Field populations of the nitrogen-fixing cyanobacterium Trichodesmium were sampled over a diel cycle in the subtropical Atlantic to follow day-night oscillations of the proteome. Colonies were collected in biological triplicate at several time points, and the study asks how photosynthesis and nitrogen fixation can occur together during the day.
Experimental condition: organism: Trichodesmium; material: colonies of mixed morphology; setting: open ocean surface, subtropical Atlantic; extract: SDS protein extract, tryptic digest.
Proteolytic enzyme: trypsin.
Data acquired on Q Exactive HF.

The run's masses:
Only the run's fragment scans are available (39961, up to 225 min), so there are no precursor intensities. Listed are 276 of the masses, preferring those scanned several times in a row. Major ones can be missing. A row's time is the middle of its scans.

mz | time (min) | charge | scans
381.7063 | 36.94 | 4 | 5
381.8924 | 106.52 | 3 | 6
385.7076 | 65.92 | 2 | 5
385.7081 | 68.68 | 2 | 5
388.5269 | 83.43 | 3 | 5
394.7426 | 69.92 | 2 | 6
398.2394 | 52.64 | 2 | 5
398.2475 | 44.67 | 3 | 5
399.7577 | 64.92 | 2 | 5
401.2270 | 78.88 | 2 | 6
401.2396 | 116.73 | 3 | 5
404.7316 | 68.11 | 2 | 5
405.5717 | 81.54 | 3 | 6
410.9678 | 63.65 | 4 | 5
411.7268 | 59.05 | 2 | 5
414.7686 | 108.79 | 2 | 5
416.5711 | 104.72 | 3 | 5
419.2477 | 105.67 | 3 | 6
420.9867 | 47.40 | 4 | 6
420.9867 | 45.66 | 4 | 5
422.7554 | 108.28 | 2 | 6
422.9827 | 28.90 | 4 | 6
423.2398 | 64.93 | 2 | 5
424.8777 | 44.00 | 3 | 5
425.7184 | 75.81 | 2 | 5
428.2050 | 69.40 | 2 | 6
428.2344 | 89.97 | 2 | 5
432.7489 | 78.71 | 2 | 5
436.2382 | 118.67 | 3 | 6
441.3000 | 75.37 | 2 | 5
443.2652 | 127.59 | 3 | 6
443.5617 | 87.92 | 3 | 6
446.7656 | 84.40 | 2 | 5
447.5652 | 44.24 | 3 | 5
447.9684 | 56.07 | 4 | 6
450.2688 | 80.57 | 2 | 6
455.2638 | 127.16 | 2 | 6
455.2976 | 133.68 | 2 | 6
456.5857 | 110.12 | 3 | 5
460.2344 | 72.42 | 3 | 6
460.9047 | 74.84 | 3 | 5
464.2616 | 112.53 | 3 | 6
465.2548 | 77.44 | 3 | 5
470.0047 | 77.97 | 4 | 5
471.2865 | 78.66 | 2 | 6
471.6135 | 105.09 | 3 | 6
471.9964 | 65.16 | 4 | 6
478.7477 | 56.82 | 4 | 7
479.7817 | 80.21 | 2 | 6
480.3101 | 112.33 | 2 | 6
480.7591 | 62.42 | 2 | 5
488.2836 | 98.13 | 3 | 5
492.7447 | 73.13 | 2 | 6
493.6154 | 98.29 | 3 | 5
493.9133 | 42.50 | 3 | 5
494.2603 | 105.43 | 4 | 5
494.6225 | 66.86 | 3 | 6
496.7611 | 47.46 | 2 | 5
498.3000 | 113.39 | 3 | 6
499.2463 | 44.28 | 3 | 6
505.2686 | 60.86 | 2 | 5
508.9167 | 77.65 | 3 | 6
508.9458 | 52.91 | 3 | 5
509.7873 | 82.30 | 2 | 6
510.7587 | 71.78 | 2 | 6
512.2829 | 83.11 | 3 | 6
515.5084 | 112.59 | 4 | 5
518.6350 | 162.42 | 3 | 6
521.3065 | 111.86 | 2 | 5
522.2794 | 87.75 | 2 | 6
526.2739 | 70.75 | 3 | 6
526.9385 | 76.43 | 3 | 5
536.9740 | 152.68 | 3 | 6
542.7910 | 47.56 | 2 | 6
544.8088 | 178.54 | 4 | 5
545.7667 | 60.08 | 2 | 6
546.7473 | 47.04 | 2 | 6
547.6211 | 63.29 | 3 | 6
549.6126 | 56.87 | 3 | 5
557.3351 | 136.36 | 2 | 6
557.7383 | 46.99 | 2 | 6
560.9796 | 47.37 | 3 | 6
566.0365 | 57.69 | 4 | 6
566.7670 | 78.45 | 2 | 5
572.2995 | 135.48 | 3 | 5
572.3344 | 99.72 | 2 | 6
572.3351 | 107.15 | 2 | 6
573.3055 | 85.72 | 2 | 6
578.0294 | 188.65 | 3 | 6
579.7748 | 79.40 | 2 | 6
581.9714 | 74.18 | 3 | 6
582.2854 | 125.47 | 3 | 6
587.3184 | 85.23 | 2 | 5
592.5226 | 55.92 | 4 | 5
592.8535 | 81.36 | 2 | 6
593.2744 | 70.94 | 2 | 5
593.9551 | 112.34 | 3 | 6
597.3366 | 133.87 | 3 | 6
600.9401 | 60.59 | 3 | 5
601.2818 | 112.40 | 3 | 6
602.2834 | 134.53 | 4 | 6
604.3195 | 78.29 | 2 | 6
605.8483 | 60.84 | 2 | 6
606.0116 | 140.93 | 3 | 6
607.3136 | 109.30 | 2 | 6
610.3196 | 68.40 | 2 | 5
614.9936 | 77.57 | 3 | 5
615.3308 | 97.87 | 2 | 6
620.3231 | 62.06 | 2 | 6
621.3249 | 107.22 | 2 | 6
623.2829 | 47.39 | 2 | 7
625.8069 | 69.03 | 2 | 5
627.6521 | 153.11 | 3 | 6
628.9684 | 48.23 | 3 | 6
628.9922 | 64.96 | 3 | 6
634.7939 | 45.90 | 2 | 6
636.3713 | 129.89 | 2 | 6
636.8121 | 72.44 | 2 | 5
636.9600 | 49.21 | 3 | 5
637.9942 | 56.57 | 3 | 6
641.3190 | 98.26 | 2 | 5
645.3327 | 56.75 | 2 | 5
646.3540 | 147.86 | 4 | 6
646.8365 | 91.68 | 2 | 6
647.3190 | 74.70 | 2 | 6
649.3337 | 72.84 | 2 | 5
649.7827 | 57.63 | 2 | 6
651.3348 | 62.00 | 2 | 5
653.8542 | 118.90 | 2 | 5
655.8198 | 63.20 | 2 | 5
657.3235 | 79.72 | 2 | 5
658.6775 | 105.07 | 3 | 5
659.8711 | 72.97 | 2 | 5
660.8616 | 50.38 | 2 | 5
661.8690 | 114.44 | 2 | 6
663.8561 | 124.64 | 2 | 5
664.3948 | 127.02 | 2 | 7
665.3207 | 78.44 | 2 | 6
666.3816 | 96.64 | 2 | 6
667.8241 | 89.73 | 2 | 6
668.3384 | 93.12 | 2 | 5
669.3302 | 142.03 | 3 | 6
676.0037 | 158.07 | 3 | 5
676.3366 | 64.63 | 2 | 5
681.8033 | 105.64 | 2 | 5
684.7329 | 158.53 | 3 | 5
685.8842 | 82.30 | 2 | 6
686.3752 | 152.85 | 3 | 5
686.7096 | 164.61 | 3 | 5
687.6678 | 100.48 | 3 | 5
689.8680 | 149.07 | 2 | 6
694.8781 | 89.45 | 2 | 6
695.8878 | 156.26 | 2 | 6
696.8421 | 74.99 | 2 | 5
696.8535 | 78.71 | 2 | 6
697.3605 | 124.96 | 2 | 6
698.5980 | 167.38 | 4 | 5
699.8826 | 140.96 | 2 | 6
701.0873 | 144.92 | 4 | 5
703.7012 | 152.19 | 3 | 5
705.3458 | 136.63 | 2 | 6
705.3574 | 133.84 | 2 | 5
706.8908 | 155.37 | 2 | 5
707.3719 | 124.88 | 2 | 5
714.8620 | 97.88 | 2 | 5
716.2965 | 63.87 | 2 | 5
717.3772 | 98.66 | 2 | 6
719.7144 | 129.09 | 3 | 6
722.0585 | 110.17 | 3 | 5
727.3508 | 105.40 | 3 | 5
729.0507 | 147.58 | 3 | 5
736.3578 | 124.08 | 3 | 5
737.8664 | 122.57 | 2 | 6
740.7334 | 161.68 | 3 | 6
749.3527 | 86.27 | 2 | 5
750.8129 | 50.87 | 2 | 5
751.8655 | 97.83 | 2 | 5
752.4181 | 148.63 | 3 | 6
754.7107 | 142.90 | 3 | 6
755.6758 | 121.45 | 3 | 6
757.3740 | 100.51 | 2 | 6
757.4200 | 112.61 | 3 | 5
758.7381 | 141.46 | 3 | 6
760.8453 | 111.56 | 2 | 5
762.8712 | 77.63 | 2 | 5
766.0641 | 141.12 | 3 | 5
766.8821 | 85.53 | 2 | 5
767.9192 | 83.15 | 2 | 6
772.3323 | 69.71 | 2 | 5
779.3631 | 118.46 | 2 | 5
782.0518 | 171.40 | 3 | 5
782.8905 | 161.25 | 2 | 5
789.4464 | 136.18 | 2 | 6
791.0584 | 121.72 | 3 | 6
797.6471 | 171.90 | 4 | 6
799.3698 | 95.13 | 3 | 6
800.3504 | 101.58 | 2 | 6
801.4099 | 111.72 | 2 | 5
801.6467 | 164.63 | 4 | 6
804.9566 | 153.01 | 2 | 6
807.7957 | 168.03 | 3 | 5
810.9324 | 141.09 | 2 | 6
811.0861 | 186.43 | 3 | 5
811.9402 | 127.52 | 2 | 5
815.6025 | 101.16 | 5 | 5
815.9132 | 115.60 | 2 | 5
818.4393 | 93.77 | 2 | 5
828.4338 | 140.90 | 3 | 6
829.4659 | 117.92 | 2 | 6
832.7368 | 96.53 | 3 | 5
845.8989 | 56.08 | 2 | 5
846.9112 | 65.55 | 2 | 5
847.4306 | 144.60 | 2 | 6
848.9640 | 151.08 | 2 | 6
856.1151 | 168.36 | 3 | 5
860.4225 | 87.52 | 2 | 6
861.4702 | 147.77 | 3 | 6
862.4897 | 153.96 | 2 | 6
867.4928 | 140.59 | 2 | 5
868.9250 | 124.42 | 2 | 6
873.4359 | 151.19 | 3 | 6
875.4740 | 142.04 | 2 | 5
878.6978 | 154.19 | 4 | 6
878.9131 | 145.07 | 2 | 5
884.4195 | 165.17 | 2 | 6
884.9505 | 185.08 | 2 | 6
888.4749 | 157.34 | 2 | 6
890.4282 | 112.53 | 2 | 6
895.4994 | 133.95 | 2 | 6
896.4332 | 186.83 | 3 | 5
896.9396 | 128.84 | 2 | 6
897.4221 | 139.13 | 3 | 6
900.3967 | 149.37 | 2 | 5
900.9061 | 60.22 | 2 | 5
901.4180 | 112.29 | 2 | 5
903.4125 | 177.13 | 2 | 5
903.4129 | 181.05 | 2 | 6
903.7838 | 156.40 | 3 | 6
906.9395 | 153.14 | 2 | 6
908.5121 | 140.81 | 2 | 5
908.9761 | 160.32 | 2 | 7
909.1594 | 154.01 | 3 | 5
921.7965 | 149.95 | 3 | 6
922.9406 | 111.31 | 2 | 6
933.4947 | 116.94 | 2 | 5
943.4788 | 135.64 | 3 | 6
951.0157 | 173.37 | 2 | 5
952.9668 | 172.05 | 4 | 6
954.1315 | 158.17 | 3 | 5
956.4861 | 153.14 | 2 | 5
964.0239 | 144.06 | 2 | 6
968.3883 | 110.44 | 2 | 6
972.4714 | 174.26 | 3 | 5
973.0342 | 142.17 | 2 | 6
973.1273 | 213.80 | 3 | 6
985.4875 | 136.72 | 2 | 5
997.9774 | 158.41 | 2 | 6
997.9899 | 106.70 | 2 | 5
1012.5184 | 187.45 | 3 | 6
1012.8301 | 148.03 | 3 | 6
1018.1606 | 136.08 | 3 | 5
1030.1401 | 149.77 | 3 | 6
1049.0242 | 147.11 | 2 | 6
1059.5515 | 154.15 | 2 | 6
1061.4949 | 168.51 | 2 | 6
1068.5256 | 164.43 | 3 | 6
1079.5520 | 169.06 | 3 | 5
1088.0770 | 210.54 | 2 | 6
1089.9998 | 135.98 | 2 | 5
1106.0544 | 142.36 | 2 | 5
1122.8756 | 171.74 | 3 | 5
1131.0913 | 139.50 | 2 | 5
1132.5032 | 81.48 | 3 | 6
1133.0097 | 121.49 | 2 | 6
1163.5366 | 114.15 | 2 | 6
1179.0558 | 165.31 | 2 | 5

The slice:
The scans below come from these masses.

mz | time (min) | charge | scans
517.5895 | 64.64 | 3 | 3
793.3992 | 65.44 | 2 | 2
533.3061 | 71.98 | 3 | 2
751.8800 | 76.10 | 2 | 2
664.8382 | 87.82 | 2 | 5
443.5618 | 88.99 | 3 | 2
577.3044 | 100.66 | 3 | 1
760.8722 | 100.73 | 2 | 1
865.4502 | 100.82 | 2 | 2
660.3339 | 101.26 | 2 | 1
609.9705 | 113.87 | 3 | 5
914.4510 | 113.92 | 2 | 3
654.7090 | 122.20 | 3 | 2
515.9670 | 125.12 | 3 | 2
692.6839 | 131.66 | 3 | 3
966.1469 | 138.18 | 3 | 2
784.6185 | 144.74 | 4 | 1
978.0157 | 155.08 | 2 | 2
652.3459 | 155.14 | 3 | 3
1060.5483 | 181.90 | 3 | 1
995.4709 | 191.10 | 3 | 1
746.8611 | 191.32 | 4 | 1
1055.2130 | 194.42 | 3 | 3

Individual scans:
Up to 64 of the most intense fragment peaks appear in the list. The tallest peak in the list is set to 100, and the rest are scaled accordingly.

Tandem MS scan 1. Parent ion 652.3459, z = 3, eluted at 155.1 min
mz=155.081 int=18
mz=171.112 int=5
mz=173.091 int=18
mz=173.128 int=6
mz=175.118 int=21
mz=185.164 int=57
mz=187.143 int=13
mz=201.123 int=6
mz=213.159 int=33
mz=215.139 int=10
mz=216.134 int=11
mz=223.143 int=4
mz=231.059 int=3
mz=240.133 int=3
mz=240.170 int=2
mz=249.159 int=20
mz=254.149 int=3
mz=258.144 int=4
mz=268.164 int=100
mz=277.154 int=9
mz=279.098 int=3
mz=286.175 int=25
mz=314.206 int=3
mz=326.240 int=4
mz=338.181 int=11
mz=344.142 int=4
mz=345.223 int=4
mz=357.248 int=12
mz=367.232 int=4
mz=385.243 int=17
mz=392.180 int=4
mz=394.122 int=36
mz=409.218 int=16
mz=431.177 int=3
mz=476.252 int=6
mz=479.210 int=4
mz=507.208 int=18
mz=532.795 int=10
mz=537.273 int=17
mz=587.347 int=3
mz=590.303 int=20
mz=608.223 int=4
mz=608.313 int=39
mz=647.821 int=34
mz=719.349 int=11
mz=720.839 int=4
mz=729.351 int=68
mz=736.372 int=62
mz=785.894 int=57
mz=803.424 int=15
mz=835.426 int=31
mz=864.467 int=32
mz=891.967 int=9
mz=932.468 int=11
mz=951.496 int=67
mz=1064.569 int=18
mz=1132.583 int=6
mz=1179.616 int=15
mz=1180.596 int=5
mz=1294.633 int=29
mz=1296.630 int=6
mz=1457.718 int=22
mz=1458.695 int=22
Peak assignments: y1 +R = 175.118, y2 +Y = 338.181, y3 +A = 409.218, y4 +Q = 537.273, y5 +A = 608.313, y6 +Q = 736.372, y7 +K = 864.467, y8 +S = 951.496, y8(2+) = 476.252, y9(2+) +L = 532.795, y10 +D = 1179.616, y10(2+) = 590.303, y11 +D = 1294.633, y11(2+) = 647.821, y12(2+) +Y = 729.351, y13(2+) +I = 785.894, y14(2+) +V = 835.426, y15(2+) +L = 891.967, b2 +AT = 173.091, b3 +L = 286.175, b4 +V = 385.243, y6-NH3 = 719.349, y12-NH3(2+) = 720.839, b2-H2O = 155.081, b3-H2O = 268.164, b4-H2O = 367.232, a4 = 357.248, LS-CO internal = 173.128, LV-CO internal = 185.164, TL-CO internal = 187.143, LS internal = 201.123, LV internal = 213.159, TL internal = 215.139, SK internal = 216.134, DD internal = 231.059, IY-CO internal = 249.159, IY internal = 277.154, YD internal = 279.098, TLV internal = 314.206, LVI internal = 326.240, DDL internal = 344.142, IYD internal = 392.180, YDD internal = 394.122, DDLS internal = 431.177, IYDD internal = 507.208
Potential peptides: {"ATLVIYDDLSKQAQAYR": "99%"}

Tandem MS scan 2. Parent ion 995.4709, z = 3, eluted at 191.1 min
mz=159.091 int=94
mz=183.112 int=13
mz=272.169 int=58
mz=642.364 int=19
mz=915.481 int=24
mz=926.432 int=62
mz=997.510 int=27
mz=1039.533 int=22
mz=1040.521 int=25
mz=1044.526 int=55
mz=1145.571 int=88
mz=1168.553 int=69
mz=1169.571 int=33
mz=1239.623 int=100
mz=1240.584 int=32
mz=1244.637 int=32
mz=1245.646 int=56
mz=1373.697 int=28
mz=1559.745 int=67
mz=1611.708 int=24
Peak assignments: y2 +PR = 272.169, y5 +NQK = 642.364, y7 +C[Carbamidomethyl]L = 915.481, y8 +E = 1044.526, y9 +T = 1145.571, y10 +V = 1244.637, y11 +E = 1373.697, y13 +GE = 1559.745, b8 = 926.432, b9 +I = 1039.533, b10 +E = 1168.553, b11 +A = 1239.623, Imm-W = 159.091
Potential peptides: {"YRAEYTAAIEAWGEEVTEC[Carbamidomethyl]LNQKPR": "90%"}

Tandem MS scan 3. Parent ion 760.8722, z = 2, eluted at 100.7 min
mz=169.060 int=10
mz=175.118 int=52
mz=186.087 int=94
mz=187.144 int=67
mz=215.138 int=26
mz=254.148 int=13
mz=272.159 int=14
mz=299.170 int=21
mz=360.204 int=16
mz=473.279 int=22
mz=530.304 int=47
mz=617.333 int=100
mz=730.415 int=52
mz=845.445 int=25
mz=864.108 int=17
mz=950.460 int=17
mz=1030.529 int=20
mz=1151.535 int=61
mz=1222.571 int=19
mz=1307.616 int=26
Peak assignments: y1 +R = 175.118, y4 +LNA = 473.279, y6 +GS = 617.333, y7 +I = 730.415, y8 +D = 845.445, y11 +ETM[Oxidation] = 1222.571, b2 +AN = 186.087, b3 +L = 299.170, b2-NH3 = 169.060
Potential peptides: {"ANLETM[Oxidation]DIGSLNAR": "99%"}

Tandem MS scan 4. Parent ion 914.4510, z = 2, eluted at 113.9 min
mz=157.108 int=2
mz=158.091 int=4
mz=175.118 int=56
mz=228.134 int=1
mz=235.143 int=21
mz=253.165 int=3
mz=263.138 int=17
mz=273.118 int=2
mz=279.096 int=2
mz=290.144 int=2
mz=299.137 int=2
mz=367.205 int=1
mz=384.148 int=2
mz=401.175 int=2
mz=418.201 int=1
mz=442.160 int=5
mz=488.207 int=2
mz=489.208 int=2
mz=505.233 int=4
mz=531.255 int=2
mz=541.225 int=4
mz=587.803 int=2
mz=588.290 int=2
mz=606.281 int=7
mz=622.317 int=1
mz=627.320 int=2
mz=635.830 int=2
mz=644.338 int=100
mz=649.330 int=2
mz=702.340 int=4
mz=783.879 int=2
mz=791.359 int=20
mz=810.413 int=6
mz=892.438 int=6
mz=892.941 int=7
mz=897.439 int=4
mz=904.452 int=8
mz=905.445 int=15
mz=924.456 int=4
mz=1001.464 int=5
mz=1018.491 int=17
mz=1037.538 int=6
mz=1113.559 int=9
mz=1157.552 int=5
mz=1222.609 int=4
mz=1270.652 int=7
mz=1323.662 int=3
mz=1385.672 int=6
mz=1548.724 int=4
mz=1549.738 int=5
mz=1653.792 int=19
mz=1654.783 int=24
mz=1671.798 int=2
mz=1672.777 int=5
Peak assignments: y1 +R = 175.118, y2 +D = 290.144, y3 +Q = 418.201, y4 +S = 505.233, y5 +T = 606.281, y7 +GQ = 791.359, y8 +L = 904.452, y9 +N = 1018.491, y10(2+) +R = 587.803, y11(2+) +L = 644.338, b2 +VY = 263.138, b4 +YD = 541.225, b6 +LR = 810.413, b7 +N = 924.456, b8 +L = 1037.538, b10 +GQ = 1222.609, b11 +T = 1323.662, b14 +SQD = 1653.792, y1-H2O = 157.108, y1-NH3 = 158.091, y2-NH3 = 273.118, y3-NH3 = 401.175, y4-NH3 = 488.207, y9-NH3 = 1001.464, y10-NH3 = 1157.552, y11-NH3 = 1270.652, y11-NH3(2+) = 635.830, y12-NH3 = 1385.672, y13-NH3 = 1548.724, a2 = 235.143, parent-H2O(2+) = 905.445, NL internal = 228.134, YD internal = 279.096, YYD internal = 442.160, y13-NH3 13C = 1549.738, b14 13C = 1654.783
Potential peptides: {"VYYDLRNLGQTSQDR": "99%"}

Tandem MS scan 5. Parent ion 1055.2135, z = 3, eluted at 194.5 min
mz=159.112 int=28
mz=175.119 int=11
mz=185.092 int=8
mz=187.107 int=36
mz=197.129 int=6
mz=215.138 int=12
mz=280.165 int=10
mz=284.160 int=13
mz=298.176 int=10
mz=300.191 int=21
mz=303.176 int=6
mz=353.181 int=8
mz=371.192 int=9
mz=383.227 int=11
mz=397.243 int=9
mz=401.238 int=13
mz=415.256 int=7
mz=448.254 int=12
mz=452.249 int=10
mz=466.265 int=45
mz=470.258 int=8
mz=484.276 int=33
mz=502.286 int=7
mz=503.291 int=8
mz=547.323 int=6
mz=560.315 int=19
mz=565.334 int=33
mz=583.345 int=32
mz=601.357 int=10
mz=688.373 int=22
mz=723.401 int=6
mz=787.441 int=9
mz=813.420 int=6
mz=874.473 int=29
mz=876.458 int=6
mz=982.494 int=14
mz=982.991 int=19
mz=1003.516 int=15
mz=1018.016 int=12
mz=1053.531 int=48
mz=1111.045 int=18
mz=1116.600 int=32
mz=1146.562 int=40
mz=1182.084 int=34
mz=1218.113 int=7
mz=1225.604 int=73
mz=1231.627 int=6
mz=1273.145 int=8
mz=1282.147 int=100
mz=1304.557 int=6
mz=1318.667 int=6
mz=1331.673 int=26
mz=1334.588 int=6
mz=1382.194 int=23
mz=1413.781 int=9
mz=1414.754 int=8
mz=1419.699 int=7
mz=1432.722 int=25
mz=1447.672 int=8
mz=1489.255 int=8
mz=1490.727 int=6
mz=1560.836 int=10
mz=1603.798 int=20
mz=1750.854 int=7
Peak assignments: y1 +R = 175.119, y2 +Q = 303.176, y4 +SI = 503.291, y5 +G = 560.315, y6 +Q = 688.373, y7 +V = 787.441, y8 +S = 874.473, y9 +E = 1003.516, y10 +L = 1116.600, y11 +D = 1231.627, y12 +S = 1318.667, y13 +T = 1419.699, y15 +PS = 1603.798, y16 +F = 1750.854, y18(2+) +GR = 982.494, y19(2+) +A = 1018.016, y20(2+) +A = 1053.531, y21(2+) +D = 1111.045, y22(2+) +A = 1146.562, y23(2+) +A = 1182.084, y24(2+) +S = 1225.604, y25(2+) +I = 1282.147, y26(2+) +V = 1331.673, y27(2+) +T = 1382.194, y28(2+) +T = 1432.722, y29(2+) +I = 1489.255, b2 +SV = 187.107, b3 +I = 300.191, b4 +T = 401.238, b5 +T = 502.286, b6 +V = 601.357, b15 = 1413.781, b16 +F = 1560.836, y25-H2O(2+) = 1273.145, b4-H2O = 383.227, b5-H2O = 484.276, b6-H2O = 583.345, a2 = 159.112, PS internal = 185.092, IT-H2O internal = 197.129, IT internal = 215.138, VITT internal = 415.256, y18(2+) 13C = 982.991
Potential peptides: {"SVITTVISAADAAGRFPSTSDLESVQGSIQR": "99%"}

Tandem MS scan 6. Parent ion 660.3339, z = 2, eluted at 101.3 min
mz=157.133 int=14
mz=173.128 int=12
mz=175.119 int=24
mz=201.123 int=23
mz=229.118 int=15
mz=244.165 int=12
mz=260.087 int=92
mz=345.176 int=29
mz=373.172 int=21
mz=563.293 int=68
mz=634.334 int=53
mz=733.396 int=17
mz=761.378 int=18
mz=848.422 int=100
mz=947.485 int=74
Peak assignments: y1 +R = 175.119, y5 = 563.293, y6 +A = 634.334, y7 +V = 733.396, y8 +D = 848.422, y9 +V = 947.485, b3 +SGD = 260.087, b4 +L = 373.172, a4 = 345.176, DL-CO internal = 201.123, DL internal = 229.118
Potential peptides: {"SGDLVDVAPGYAR": "99%"}

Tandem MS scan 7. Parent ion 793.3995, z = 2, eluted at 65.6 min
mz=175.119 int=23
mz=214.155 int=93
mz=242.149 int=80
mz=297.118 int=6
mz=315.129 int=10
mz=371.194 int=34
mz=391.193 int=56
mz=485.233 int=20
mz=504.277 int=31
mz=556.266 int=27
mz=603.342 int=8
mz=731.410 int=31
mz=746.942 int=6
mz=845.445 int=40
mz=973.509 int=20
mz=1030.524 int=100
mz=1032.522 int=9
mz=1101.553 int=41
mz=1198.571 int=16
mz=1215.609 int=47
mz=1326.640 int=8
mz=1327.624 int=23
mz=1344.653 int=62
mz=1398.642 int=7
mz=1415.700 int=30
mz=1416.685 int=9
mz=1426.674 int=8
Peak assignments: y1 +R = 175.119, y3 +SE = 391.193, y4 +I = 504.277, y5 +V = 603.342, y7 +GA = 731.410, y8 +N = 845.445, y9 +Q = 973.509, y10 +G = 1030.524, y11 +A = 1101.553, y12 +N = 1215.609, y13 +E = 1344.653, y14 +A = 1415.700, b2 +[Carbamidomethyl]-IA = 242.149, b3 +E = 371.194, b4 +N = 485.233, b5 +A = 556.266, y12-NH3 = 1198.571, y13-H2O = 1326.640, y13-NH3 = 1327.624, y14-NH3 = 1398.642, a2 = 214.155, AEN-H2O internal = 297.118, AEN internal = 315.129
Potential peptides: {"[Carbamidomethyl]-IAENAGQNGAVISER": "80%"}

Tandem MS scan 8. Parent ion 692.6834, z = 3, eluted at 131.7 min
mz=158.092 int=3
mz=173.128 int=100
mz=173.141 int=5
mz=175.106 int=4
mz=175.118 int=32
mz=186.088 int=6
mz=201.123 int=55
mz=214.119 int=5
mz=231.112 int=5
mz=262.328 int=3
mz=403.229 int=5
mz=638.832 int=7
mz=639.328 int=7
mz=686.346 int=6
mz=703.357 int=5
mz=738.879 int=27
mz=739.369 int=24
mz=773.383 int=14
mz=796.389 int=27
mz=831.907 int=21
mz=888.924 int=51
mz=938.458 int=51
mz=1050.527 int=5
Peak assignments: y1 +R = 175.118, y3 +LD = 403.229, y6 +PGE = 686.346, y7 +S = 773.383, y11(2+) = 638.832, y12(2+) +E = 703.357, y13(2+) +A = 738.879, y14(2+) +D = 796.389, y15(2+) +A = 831.907, y16(2+) +N = 888.924, y17(2+) +V = 938.458, b2 +SI = 201.123, y1-NH3 = 158.092, a2 = 173.128, NA internal = 186.088, VN internal = 214.119, y11(2+) 13C = 639.328
Potential peptides: {"SIVNADAEARYLSPGELDR": "99%"}

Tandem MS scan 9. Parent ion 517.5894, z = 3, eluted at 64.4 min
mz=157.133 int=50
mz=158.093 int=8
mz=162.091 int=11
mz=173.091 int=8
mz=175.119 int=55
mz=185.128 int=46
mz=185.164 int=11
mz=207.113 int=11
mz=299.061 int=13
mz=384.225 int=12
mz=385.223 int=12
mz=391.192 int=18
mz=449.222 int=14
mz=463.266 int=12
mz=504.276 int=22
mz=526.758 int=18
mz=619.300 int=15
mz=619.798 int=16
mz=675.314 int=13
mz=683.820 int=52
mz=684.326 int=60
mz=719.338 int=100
Peak assignments: no ion series assigned
Potential peptides: unassigned

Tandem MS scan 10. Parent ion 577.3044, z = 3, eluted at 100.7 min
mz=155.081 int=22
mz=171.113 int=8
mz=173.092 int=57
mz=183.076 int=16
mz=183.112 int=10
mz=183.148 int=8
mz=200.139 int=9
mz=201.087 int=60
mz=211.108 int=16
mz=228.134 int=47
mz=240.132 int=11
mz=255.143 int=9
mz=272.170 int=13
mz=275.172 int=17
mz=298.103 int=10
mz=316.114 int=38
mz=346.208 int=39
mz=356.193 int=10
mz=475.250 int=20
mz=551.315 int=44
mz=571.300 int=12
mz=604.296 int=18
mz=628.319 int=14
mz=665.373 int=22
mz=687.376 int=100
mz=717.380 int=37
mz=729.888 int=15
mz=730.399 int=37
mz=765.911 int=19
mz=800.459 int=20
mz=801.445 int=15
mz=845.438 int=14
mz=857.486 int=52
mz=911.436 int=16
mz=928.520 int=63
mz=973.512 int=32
Peak assignments: y3 +GAK = 275.172, y4 +A = 346.208, y5 +E = 475.250, y6 +E = 604.296, y7 +L = 717.380, y8 +Q = 845.438, y10(2+) +KK = 551.315, y12(2+) +DI = 665.373, y13(2+) +E = 729.888, b2 +EA = 201.087, y2-H2O = 200.139, b2-H2O = 183.076, a2 = 173.092, parent-H2O(3+) = 571.300, AED-H2O internal = 298.103, AED internal = 316.114
Potential peptides: {"EAAEDIKKQLEEAGAK": "99%"}

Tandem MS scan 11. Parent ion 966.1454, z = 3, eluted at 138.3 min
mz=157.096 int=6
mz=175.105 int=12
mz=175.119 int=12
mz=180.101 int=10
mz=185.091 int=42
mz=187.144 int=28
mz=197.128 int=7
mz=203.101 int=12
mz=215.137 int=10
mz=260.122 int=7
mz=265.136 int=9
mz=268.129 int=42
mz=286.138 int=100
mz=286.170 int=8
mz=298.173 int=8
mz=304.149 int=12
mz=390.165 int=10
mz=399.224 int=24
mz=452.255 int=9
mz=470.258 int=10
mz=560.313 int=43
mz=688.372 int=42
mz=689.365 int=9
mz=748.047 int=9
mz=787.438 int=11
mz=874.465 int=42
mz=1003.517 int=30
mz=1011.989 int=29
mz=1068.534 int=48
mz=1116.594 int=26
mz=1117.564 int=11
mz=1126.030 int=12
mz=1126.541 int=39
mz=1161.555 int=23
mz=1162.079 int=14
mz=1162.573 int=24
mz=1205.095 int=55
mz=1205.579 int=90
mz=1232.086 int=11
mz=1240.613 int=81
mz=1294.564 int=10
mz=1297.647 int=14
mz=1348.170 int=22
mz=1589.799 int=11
Peak assignments: y1 +R = 175.119, y5 = 560.313, y6 +Q = 688.372, y7 +V = 787.438, y9 +ES = 1003.517, y10 +L = 1116.594, y15 = 1589.799, y20(2+) = 1068.534, y21(2+) +D = 1126.030, y22(2+) +A = 1161.555, y23(2+) +S = 1205.095, y24(2+) +A = 1240.613, b2 +TT = 203.101, b3 +T = 304.149, b9 = 874.465, b20(2+) = 1011.989, b26(2+) = 1297.647, b2-H2O = 185.091, b3-H2O = 286.138, b4-H2O = 399.224, b5-H2O = 470.258, b25-H2O(2+) = 1232.086, a2 = 175.105, TI-CO internal = 187.144, TI-H2O internal = 197.128, TI internal = 215.137
Potential peptides: {"TTTIASADLGGRYPSSSDLESVQGSLQR": "99%"}

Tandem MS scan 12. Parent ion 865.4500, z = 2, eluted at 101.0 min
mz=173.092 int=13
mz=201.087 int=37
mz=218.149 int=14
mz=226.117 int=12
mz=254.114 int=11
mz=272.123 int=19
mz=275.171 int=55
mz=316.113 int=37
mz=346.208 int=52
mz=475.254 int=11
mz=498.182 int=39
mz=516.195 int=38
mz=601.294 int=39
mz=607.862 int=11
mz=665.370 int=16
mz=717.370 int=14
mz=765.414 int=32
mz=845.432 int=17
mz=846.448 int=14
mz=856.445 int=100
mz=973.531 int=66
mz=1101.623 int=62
The same neutral mass as scan 10, in a different charge state and at about the same time. The peaks in common include scan 10's b2, y3, y4, y5, y7, y8 and y12(2+).
Peak assignments: y2 +AK = 218.149, y3 +G = 275.171, y4 +A = 346.208, y5 +E = 475.254, y7 +LE = 717.370, y8 +Q = 845.432, y9 +K = 973.531, y10 +K = 1101.623, y11(2+) +I = 607.862, y12(2+) +D = 665.370, y14(2+) +AE = 765.414, b2 +EA = 201.087, b3 +A = 272.123, b5 +ED = 516.195, b3-H2O = 254.114, b5-H2O = 498.182, a2 = 173.092, parent-H2O(2+) = 856.445, AED internal = 316.113
Potential peptides: {"EAAEDIKKQLEEAGAK": "99%"}

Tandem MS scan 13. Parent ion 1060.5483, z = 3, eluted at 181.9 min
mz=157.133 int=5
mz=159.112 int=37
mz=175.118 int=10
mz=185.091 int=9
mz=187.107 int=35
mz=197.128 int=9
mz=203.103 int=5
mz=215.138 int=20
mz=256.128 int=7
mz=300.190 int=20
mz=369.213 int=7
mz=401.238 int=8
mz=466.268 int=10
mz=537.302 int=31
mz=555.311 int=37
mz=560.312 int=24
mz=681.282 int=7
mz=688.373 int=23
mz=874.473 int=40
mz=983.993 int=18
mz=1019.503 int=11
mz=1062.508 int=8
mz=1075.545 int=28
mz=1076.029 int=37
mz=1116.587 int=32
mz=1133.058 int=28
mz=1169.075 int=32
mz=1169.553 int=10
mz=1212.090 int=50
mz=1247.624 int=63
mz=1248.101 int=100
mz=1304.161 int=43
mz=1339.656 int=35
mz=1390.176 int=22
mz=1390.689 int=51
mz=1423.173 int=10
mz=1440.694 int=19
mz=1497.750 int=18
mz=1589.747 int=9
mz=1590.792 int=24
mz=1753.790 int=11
Peak assignments: no ion series assigned
Potential peptides: none found

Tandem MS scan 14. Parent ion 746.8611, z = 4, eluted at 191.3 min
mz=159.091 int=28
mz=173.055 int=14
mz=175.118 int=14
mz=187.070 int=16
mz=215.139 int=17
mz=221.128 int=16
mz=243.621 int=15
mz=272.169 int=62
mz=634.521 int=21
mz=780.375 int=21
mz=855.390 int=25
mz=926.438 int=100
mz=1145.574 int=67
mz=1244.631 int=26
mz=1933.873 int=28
Same neutral mass as scan 2, in a different charge state and at about the same time. Recurring here: scan 2's b8, y2, y9 and y10.
Peak assignments: y1 +R = 175.118, y2 +P = 272.169, y9 = 1145.574, y10 +V = 1244.631, y13(2+) +GEE = 780.375, b7 = 855.390, b8 +A = 926.438, GE internal = 187.070, Imm-W = 159.091
Potential peptides: {"YRAEYTAAIEAWGEEVTEC[Carbamidomethyl]LNQKPR": "90%"}

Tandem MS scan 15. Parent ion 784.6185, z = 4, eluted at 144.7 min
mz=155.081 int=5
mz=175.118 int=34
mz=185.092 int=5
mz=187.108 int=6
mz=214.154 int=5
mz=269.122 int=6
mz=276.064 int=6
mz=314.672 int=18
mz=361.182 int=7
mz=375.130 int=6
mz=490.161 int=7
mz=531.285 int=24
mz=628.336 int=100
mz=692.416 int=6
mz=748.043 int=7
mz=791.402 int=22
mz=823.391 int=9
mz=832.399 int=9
Peak assignments: y1 +R = 175.118, y3 +AD = 361.182, y5 +GI = 531.285, y6 +P = 628.336, y6(2+) = 314.672, y7 +Y = 791.402, b2 +C[Carbamidomethyl]D = 276.064, b3 +V = 375.130, b4 +D = 490.161, b14(2+) = 832.399, b14-H2O(2+) = 823.391, PG internal = 155.081
Potential peptides: {"C[Carbamidomethyl]DVDIRKDLYANTVM[Oxidation]SGGTTMYPGIADR": "55%", "C[Carbamidomethyl]DVDIRKDLYANTVMSGGTTM[Oxidation]YPGIADR": "35%"}
The doubt is over which residue is modified.

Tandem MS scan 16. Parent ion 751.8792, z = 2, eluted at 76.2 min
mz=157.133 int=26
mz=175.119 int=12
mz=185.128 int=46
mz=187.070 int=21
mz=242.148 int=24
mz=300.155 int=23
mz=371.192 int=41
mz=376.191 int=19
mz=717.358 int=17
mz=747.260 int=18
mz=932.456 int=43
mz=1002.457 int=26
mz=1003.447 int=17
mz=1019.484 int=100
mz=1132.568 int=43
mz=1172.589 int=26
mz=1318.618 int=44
Peak assignments: y1 +R = 175.119, y3 +NS = 376.191, y6 +NNI = 717.358, y8 +NT = 932.456, y9 +S = 1019.484, y10 +I = 1132.568, y12 +GE = 1318.618, b2 +AL = 185.128, b3 +G = 242.148, b4 +E = 371.192, y9-NH3 = 1002.457, a2 = 157.133, GE internal = 187.070, LGE internal = 300.155
Potential peptides: {"ALGEISNTNNINSR": "99%"}

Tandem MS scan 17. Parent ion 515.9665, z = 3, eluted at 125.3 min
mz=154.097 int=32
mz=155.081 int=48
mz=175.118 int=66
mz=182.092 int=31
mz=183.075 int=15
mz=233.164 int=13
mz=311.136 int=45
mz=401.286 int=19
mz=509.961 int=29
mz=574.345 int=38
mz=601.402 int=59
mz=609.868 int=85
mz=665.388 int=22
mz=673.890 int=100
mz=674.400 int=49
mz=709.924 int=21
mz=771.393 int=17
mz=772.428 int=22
Peak assignments: y1 +R = 175.118, y3 +LL = 401.286, y5 +SL = 601.402, y9(2+) = 574.345, y10(2+) +A = 609.868, y11(2+) +Q = 673.890, y11-NH3(2+) = 665.388, b2-H2O = 182.092, b2-NH3 = 183.075, b3-NH3 = 311.136, parent-H2O(3+) = 509.961
Potential peptides: {"QAQAYRQVSLLLR": "99%"}

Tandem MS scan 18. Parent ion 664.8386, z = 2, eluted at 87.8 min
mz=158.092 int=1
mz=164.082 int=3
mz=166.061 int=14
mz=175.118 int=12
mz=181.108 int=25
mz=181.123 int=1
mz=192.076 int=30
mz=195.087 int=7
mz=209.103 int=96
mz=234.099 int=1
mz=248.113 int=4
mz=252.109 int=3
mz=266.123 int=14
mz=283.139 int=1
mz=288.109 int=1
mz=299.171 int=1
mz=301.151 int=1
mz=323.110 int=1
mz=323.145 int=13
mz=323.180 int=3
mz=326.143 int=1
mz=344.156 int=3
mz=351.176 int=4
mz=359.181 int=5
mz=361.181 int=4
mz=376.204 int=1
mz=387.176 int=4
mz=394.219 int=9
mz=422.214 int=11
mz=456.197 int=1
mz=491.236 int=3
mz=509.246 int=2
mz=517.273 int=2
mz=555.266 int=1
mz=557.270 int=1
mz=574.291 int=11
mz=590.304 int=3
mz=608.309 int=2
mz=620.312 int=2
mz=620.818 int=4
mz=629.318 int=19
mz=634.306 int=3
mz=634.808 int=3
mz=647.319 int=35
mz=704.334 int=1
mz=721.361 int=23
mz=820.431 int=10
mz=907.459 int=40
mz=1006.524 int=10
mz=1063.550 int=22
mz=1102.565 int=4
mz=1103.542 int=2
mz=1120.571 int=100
Peak assignments: y1 +R = 175.118, y3 +GE = 361.181, y5 +GV = 517.273, y6 +G = 574.291, y7 +F = 721.361, y8 +V = 820.431, y9 +S = 907.459, y10 +V = 1006.524, y11 +G = 1063.550, y12 +G = 1120.571, y13(2+) +H = 629.318, b2 +AH = 209.103, b3 +G = 266.123, b4 +G = 323.145, b5 +V = 422.214, b6 +S = 509.246, b7 +V = 608.309, y1-NH3 = 158.092, y3-NH3 = 344.156, y6-NH3 = 557.270, y7-NH3 = 704.334, y12-H2O = 1102.565, y12-NH3 = 1103.542, y13-H2O(2+) = 620.312, b3-H2O = 248.113, b6-H2O = 491.236, b7-H2O = 590.304, a2 = 181.108, a5 = 394.219, HG internal = 195.087, HGG internal = 252.109, GGVS internal = 301.151, HGGV internal = 351.176
Potential peptides: {"AHGGVSVFGGVGER": "99%"}

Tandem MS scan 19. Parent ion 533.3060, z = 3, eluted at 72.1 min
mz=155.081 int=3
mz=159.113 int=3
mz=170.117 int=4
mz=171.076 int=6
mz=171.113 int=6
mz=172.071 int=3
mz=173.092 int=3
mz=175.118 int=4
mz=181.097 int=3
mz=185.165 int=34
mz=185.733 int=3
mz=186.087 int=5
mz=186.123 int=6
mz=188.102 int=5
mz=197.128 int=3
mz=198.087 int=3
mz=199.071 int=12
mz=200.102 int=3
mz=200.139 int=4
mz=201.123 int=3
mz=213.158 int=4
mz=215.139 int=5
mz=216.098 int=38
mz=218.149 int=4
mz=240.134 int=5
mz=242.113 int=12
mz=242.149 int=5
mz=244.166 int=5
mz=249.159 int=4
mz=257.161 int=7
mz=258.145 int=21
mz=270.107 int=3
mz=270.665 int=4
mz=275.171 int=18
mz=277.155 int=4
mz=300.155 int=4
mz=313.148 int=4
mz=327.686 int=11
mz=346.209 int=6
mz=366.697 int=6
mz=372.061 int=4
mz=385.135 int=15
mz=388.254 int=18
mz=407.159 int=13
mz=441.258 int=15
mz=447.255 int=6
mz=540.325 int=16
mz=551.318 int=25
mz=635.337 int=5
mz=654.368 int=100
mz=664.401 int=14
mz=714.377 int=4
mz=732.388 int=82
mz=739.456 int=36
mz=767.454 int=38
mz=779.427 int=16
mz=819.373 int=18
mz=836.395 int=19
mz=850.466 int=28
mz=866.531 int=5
Peak assignments: y2 +AK = 218.149, y4 +GA = 346.209, y5 +T = 447.255, y7 +TS = 635.337, y8 +P = 732.388, y8(2+) = 366.697, b5 = 441.258, b6 +V = 540.325, b6(2+) = 270.665, b7 +N = 654.368, b7(2+) = 327.686, b8 +I = 767.454, b9 +V = 866.531, y2-H2O = 200.139, y2-NH3 = 201.123, y8-H2O = 714.377, a8 = 739.456, AV internal = 171.113, IV-CO internal = 185.165, VP internal = 197.128, GAA internal = 200.102, IV internal = 213.158, AAV internal = 242.149
Potential peptides: {"ARAAAVNIVPTSTGAAK": "99%"}

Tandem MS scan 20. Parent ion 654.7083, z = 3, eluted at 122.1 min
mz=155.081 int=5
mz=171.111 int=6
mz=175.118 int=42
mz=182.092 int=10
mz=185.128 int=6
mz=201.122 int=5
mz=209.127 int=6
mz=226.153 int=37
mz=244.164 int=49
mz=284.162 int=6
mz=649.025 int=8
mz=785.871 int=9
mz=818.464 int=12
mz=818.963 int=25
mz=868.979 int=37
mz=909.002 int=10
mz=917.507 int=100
Peak assignments: y1 +R = 175.118, y14(2+) = 818.464, y15(2+) +T = 868.979, y16(2+) +P = 917.507, b2 +KP = 226.153, y16-NH3(2+) = 909.002, b2-NH3 = 209.127, parent-NH3(3+) = 649.025, LA internal = 185.128, IS internal = 201.122
Potential peptides: {"KPTGEILAISRIEEIHR": "75%"}

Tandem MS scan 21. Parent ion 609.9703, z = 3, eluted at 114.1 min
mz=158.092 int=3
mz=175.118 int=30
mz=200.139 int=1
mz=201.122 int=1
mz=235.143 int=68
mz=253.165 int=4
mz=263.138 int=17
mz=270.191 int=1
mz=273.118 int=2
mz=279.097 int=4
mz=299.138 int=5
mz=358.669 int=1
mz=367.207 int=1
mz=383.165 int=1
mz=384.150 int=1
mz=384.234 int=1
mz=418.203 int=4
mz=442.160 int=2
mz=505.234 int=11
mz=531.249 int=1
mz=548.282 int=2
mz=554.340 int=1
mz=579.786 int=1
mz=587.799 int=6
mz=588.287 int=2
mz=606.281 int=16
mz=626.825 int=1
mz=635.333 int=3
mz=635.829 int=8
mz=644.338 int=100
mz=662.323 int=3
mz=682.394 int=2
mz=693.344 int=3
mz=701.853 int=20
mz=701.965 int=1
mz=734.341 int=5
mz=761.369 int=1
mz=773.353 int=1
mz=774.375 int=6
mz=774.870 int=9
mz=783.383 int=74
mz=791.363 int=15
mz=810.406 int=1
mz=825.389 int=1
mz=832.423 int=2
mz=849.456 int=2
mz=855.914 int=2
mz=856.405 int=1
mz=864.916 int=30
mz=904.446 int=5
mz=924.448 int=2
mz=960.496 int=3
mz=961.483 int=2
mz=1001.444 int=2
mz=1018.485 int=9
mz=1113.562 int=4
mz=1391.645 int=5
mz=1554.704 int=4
Same neutral mass as scan 4, at another charge and at about the same time. The peaks in common include scan 4's y3, y4, y5, y7, y8, y9, y10(2+) and y11(2+).
Peak assignments: y1 +R = 175.118, y3 +QD = 418.203, y4 +S = 505.234, y5 +T = 606.281, y6 +Q = 734.341, y7 +G = 791.363, y8 +L = 904.446, y9 +N = 1018.485, y10(2+) +R = 587.799, y11(2+) +L = 644.338, y12(2+) +D = 701.853, y13(2+) +Y = 783.383, y14(2+) +Y = 864.916, b2 +VY = 263.138, b6 = 810.406, b7 +N = 924.448, y1-NH3 = 158.092, y2-NH3 = 273.118, y6-H2O(2+) = 358.669, y7-H2O = 773.353, y11-H2O(2+) = 635.333, y11-NH3(2+) = 635.829, y12-NH3(2+) = 693.344, y13-H2O(2+) = 774.375, y13-NH3(2+) = 774.870, y14-H2O(2+) = 855.914, y14-NH3(2+) = 856.405, b13-NH3(2+) = 761.369, a2 = 235.143, LR internal = 270.191, YD internal = 279.097, LRN internal = 384.234, YYD internal = 442.160, YDLR internal = 548.282
Potential peptides: {"VYYDLRNLGQTSQDR": "99%"}

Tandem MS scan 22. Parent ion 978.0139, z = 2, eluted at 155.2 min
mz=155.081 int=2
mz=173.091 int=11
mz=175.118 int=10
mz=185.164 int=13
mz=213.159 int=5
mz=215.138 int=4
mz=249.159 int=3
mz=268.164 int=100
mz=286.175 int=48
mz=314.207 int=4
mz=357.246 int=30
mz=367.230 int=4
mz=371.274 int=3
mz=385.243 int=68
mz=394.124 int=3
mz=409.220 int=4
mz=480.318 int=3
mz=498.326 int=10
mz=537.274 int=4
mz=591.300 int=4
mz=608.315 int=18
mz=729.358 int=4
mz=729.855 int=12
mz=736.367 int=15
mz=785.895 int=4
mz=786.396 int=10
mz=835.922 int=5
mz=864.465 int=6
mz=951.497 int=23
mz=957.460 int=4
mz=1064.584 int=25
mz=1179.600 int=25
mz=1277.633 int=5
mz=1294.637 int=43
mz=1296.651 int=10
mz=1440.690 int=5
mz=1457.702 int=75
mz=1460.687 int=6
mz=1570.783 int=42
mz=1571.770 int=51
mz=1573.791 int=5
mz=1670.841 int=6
The same neutral mass as scan 1, in a different charge state and at about the same time. The peaks in common include scan 1's y5, y6, y7, y8, y10, y11, y12(2+) and y13(2+).
Peak assignments: y1 +R = 175.118, y3 +AY = 409.220, y4 +Q = 537.274, y5 +A = 608.315, y6 +Q = 736.367, y7 +K = 864.465, y8 +S = 951.497, y9 +L = 1064.584, y10 +D = 1179.600, y11 +D = 1294.637, y12 +Y = 1457.702, y12(2+) = 729.358, y13 +I = 1570.783, y13(2+) = 785.895, b2 +AT = 173.091, b3 +L = 286.175, b4 +V = 385.243, b5 +I = 498.326, b2-H2O = 155.081, b3-H2O = 268.164, b4-H2O = 367.230, b5-H2O = 480.318, a4 = 357.246, LV-CO internal = 185.164, LV internal = 213.159, TL internal = 215.138, TLV internal = 314.207, YDD internal = 394.124
Potential peptides: {"ATLVIYDDLSKQAQAYR": "99%"}

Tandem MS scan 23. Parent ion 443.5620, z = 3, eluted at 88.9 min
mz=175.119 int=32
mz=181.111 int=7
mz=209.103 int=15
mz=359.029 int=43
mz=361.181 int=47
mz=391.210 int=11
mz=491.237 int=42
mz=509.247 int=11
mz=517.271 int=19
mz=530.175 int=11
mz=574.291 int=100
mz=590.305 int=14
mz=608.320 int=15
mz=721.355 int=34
Same neutral mass as scan 18, in a different charge state. The peaks in common include scan 18's b2, b6, b7, y1, y3, y5, y6 and y7.
Peak assignments: y1 +R = 175.119, y3 +GE = 361.181, y5 +GV = 517.271, y6 +G = 574.291, y7 +F = 721.355, b2 +AH = 209.103, b6 = 509.247, b7 +V = 608.320, b6-H2O = 491.237, b7-H2O = 590.305, a2 = 181.111
Potential peptides: {"AHGGVSVFGGVGER": "99%"}

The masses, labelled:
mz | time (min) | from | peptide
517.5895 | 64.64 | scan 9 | unassigned
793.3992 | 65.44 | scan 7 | [Carbamidomethyl]-IAENAGQNGAVISER (uncertain)
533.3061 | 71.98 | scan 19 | ARAAAVNIVPTSTGAAK
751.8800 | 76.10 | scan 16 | ALGEISNTNNINSR
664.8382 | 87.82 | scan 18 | AHGGVSVFGGVGER
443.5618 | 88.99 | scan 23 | AHGGVSVFGGVGER
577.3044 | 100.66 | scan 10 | EAAEDIKKQLEEAGAK
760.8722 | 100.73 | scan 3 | ANLETM[Oxidation]DIGSLNAR
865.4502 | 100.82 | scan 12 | EAAEDIKKQLEEAGAK
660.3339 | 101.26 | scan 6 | SGDLVDVAPGYAR
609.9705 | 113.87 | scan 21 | VYYDLRNLGQTSQDR
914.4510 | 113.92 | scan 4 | VYYDLRNLGQTSQDR
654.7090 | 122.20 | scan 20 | KPTGEILAISRIEEIHR (uncertain)
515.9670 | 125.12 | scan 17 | QAQAYRQVSLLLR
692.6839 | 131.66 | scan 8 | SIVNADAEARYLSPGELDR
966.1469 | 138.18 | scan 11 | TTTIASADLGGRYPSSSDLESVQGSLQR
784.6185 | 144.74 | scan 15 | C[Carbamidomethyl]DVDIRKDLYANTVM[Oxidation]SGGTTMYPGIADR (site uncertain)
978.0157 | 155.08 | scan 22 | ATLVIYDDLSKQAQAYR
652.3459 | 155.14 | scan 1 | ATLVIYDDLSKQAQAYR
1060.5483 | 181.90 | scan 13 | unassigned
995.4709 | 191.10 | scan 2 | YRAEYTAAIEAWGEEVTEC[Carbamidomethyl]LNQKPR
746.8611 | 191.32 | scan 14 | YRAEYTAAIEAWGEEVTEC[Carbamidomethyl]LNQKPR
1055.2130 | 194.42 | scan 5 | SVITTVISAADAAGRFPSTSDLESVQGSIQR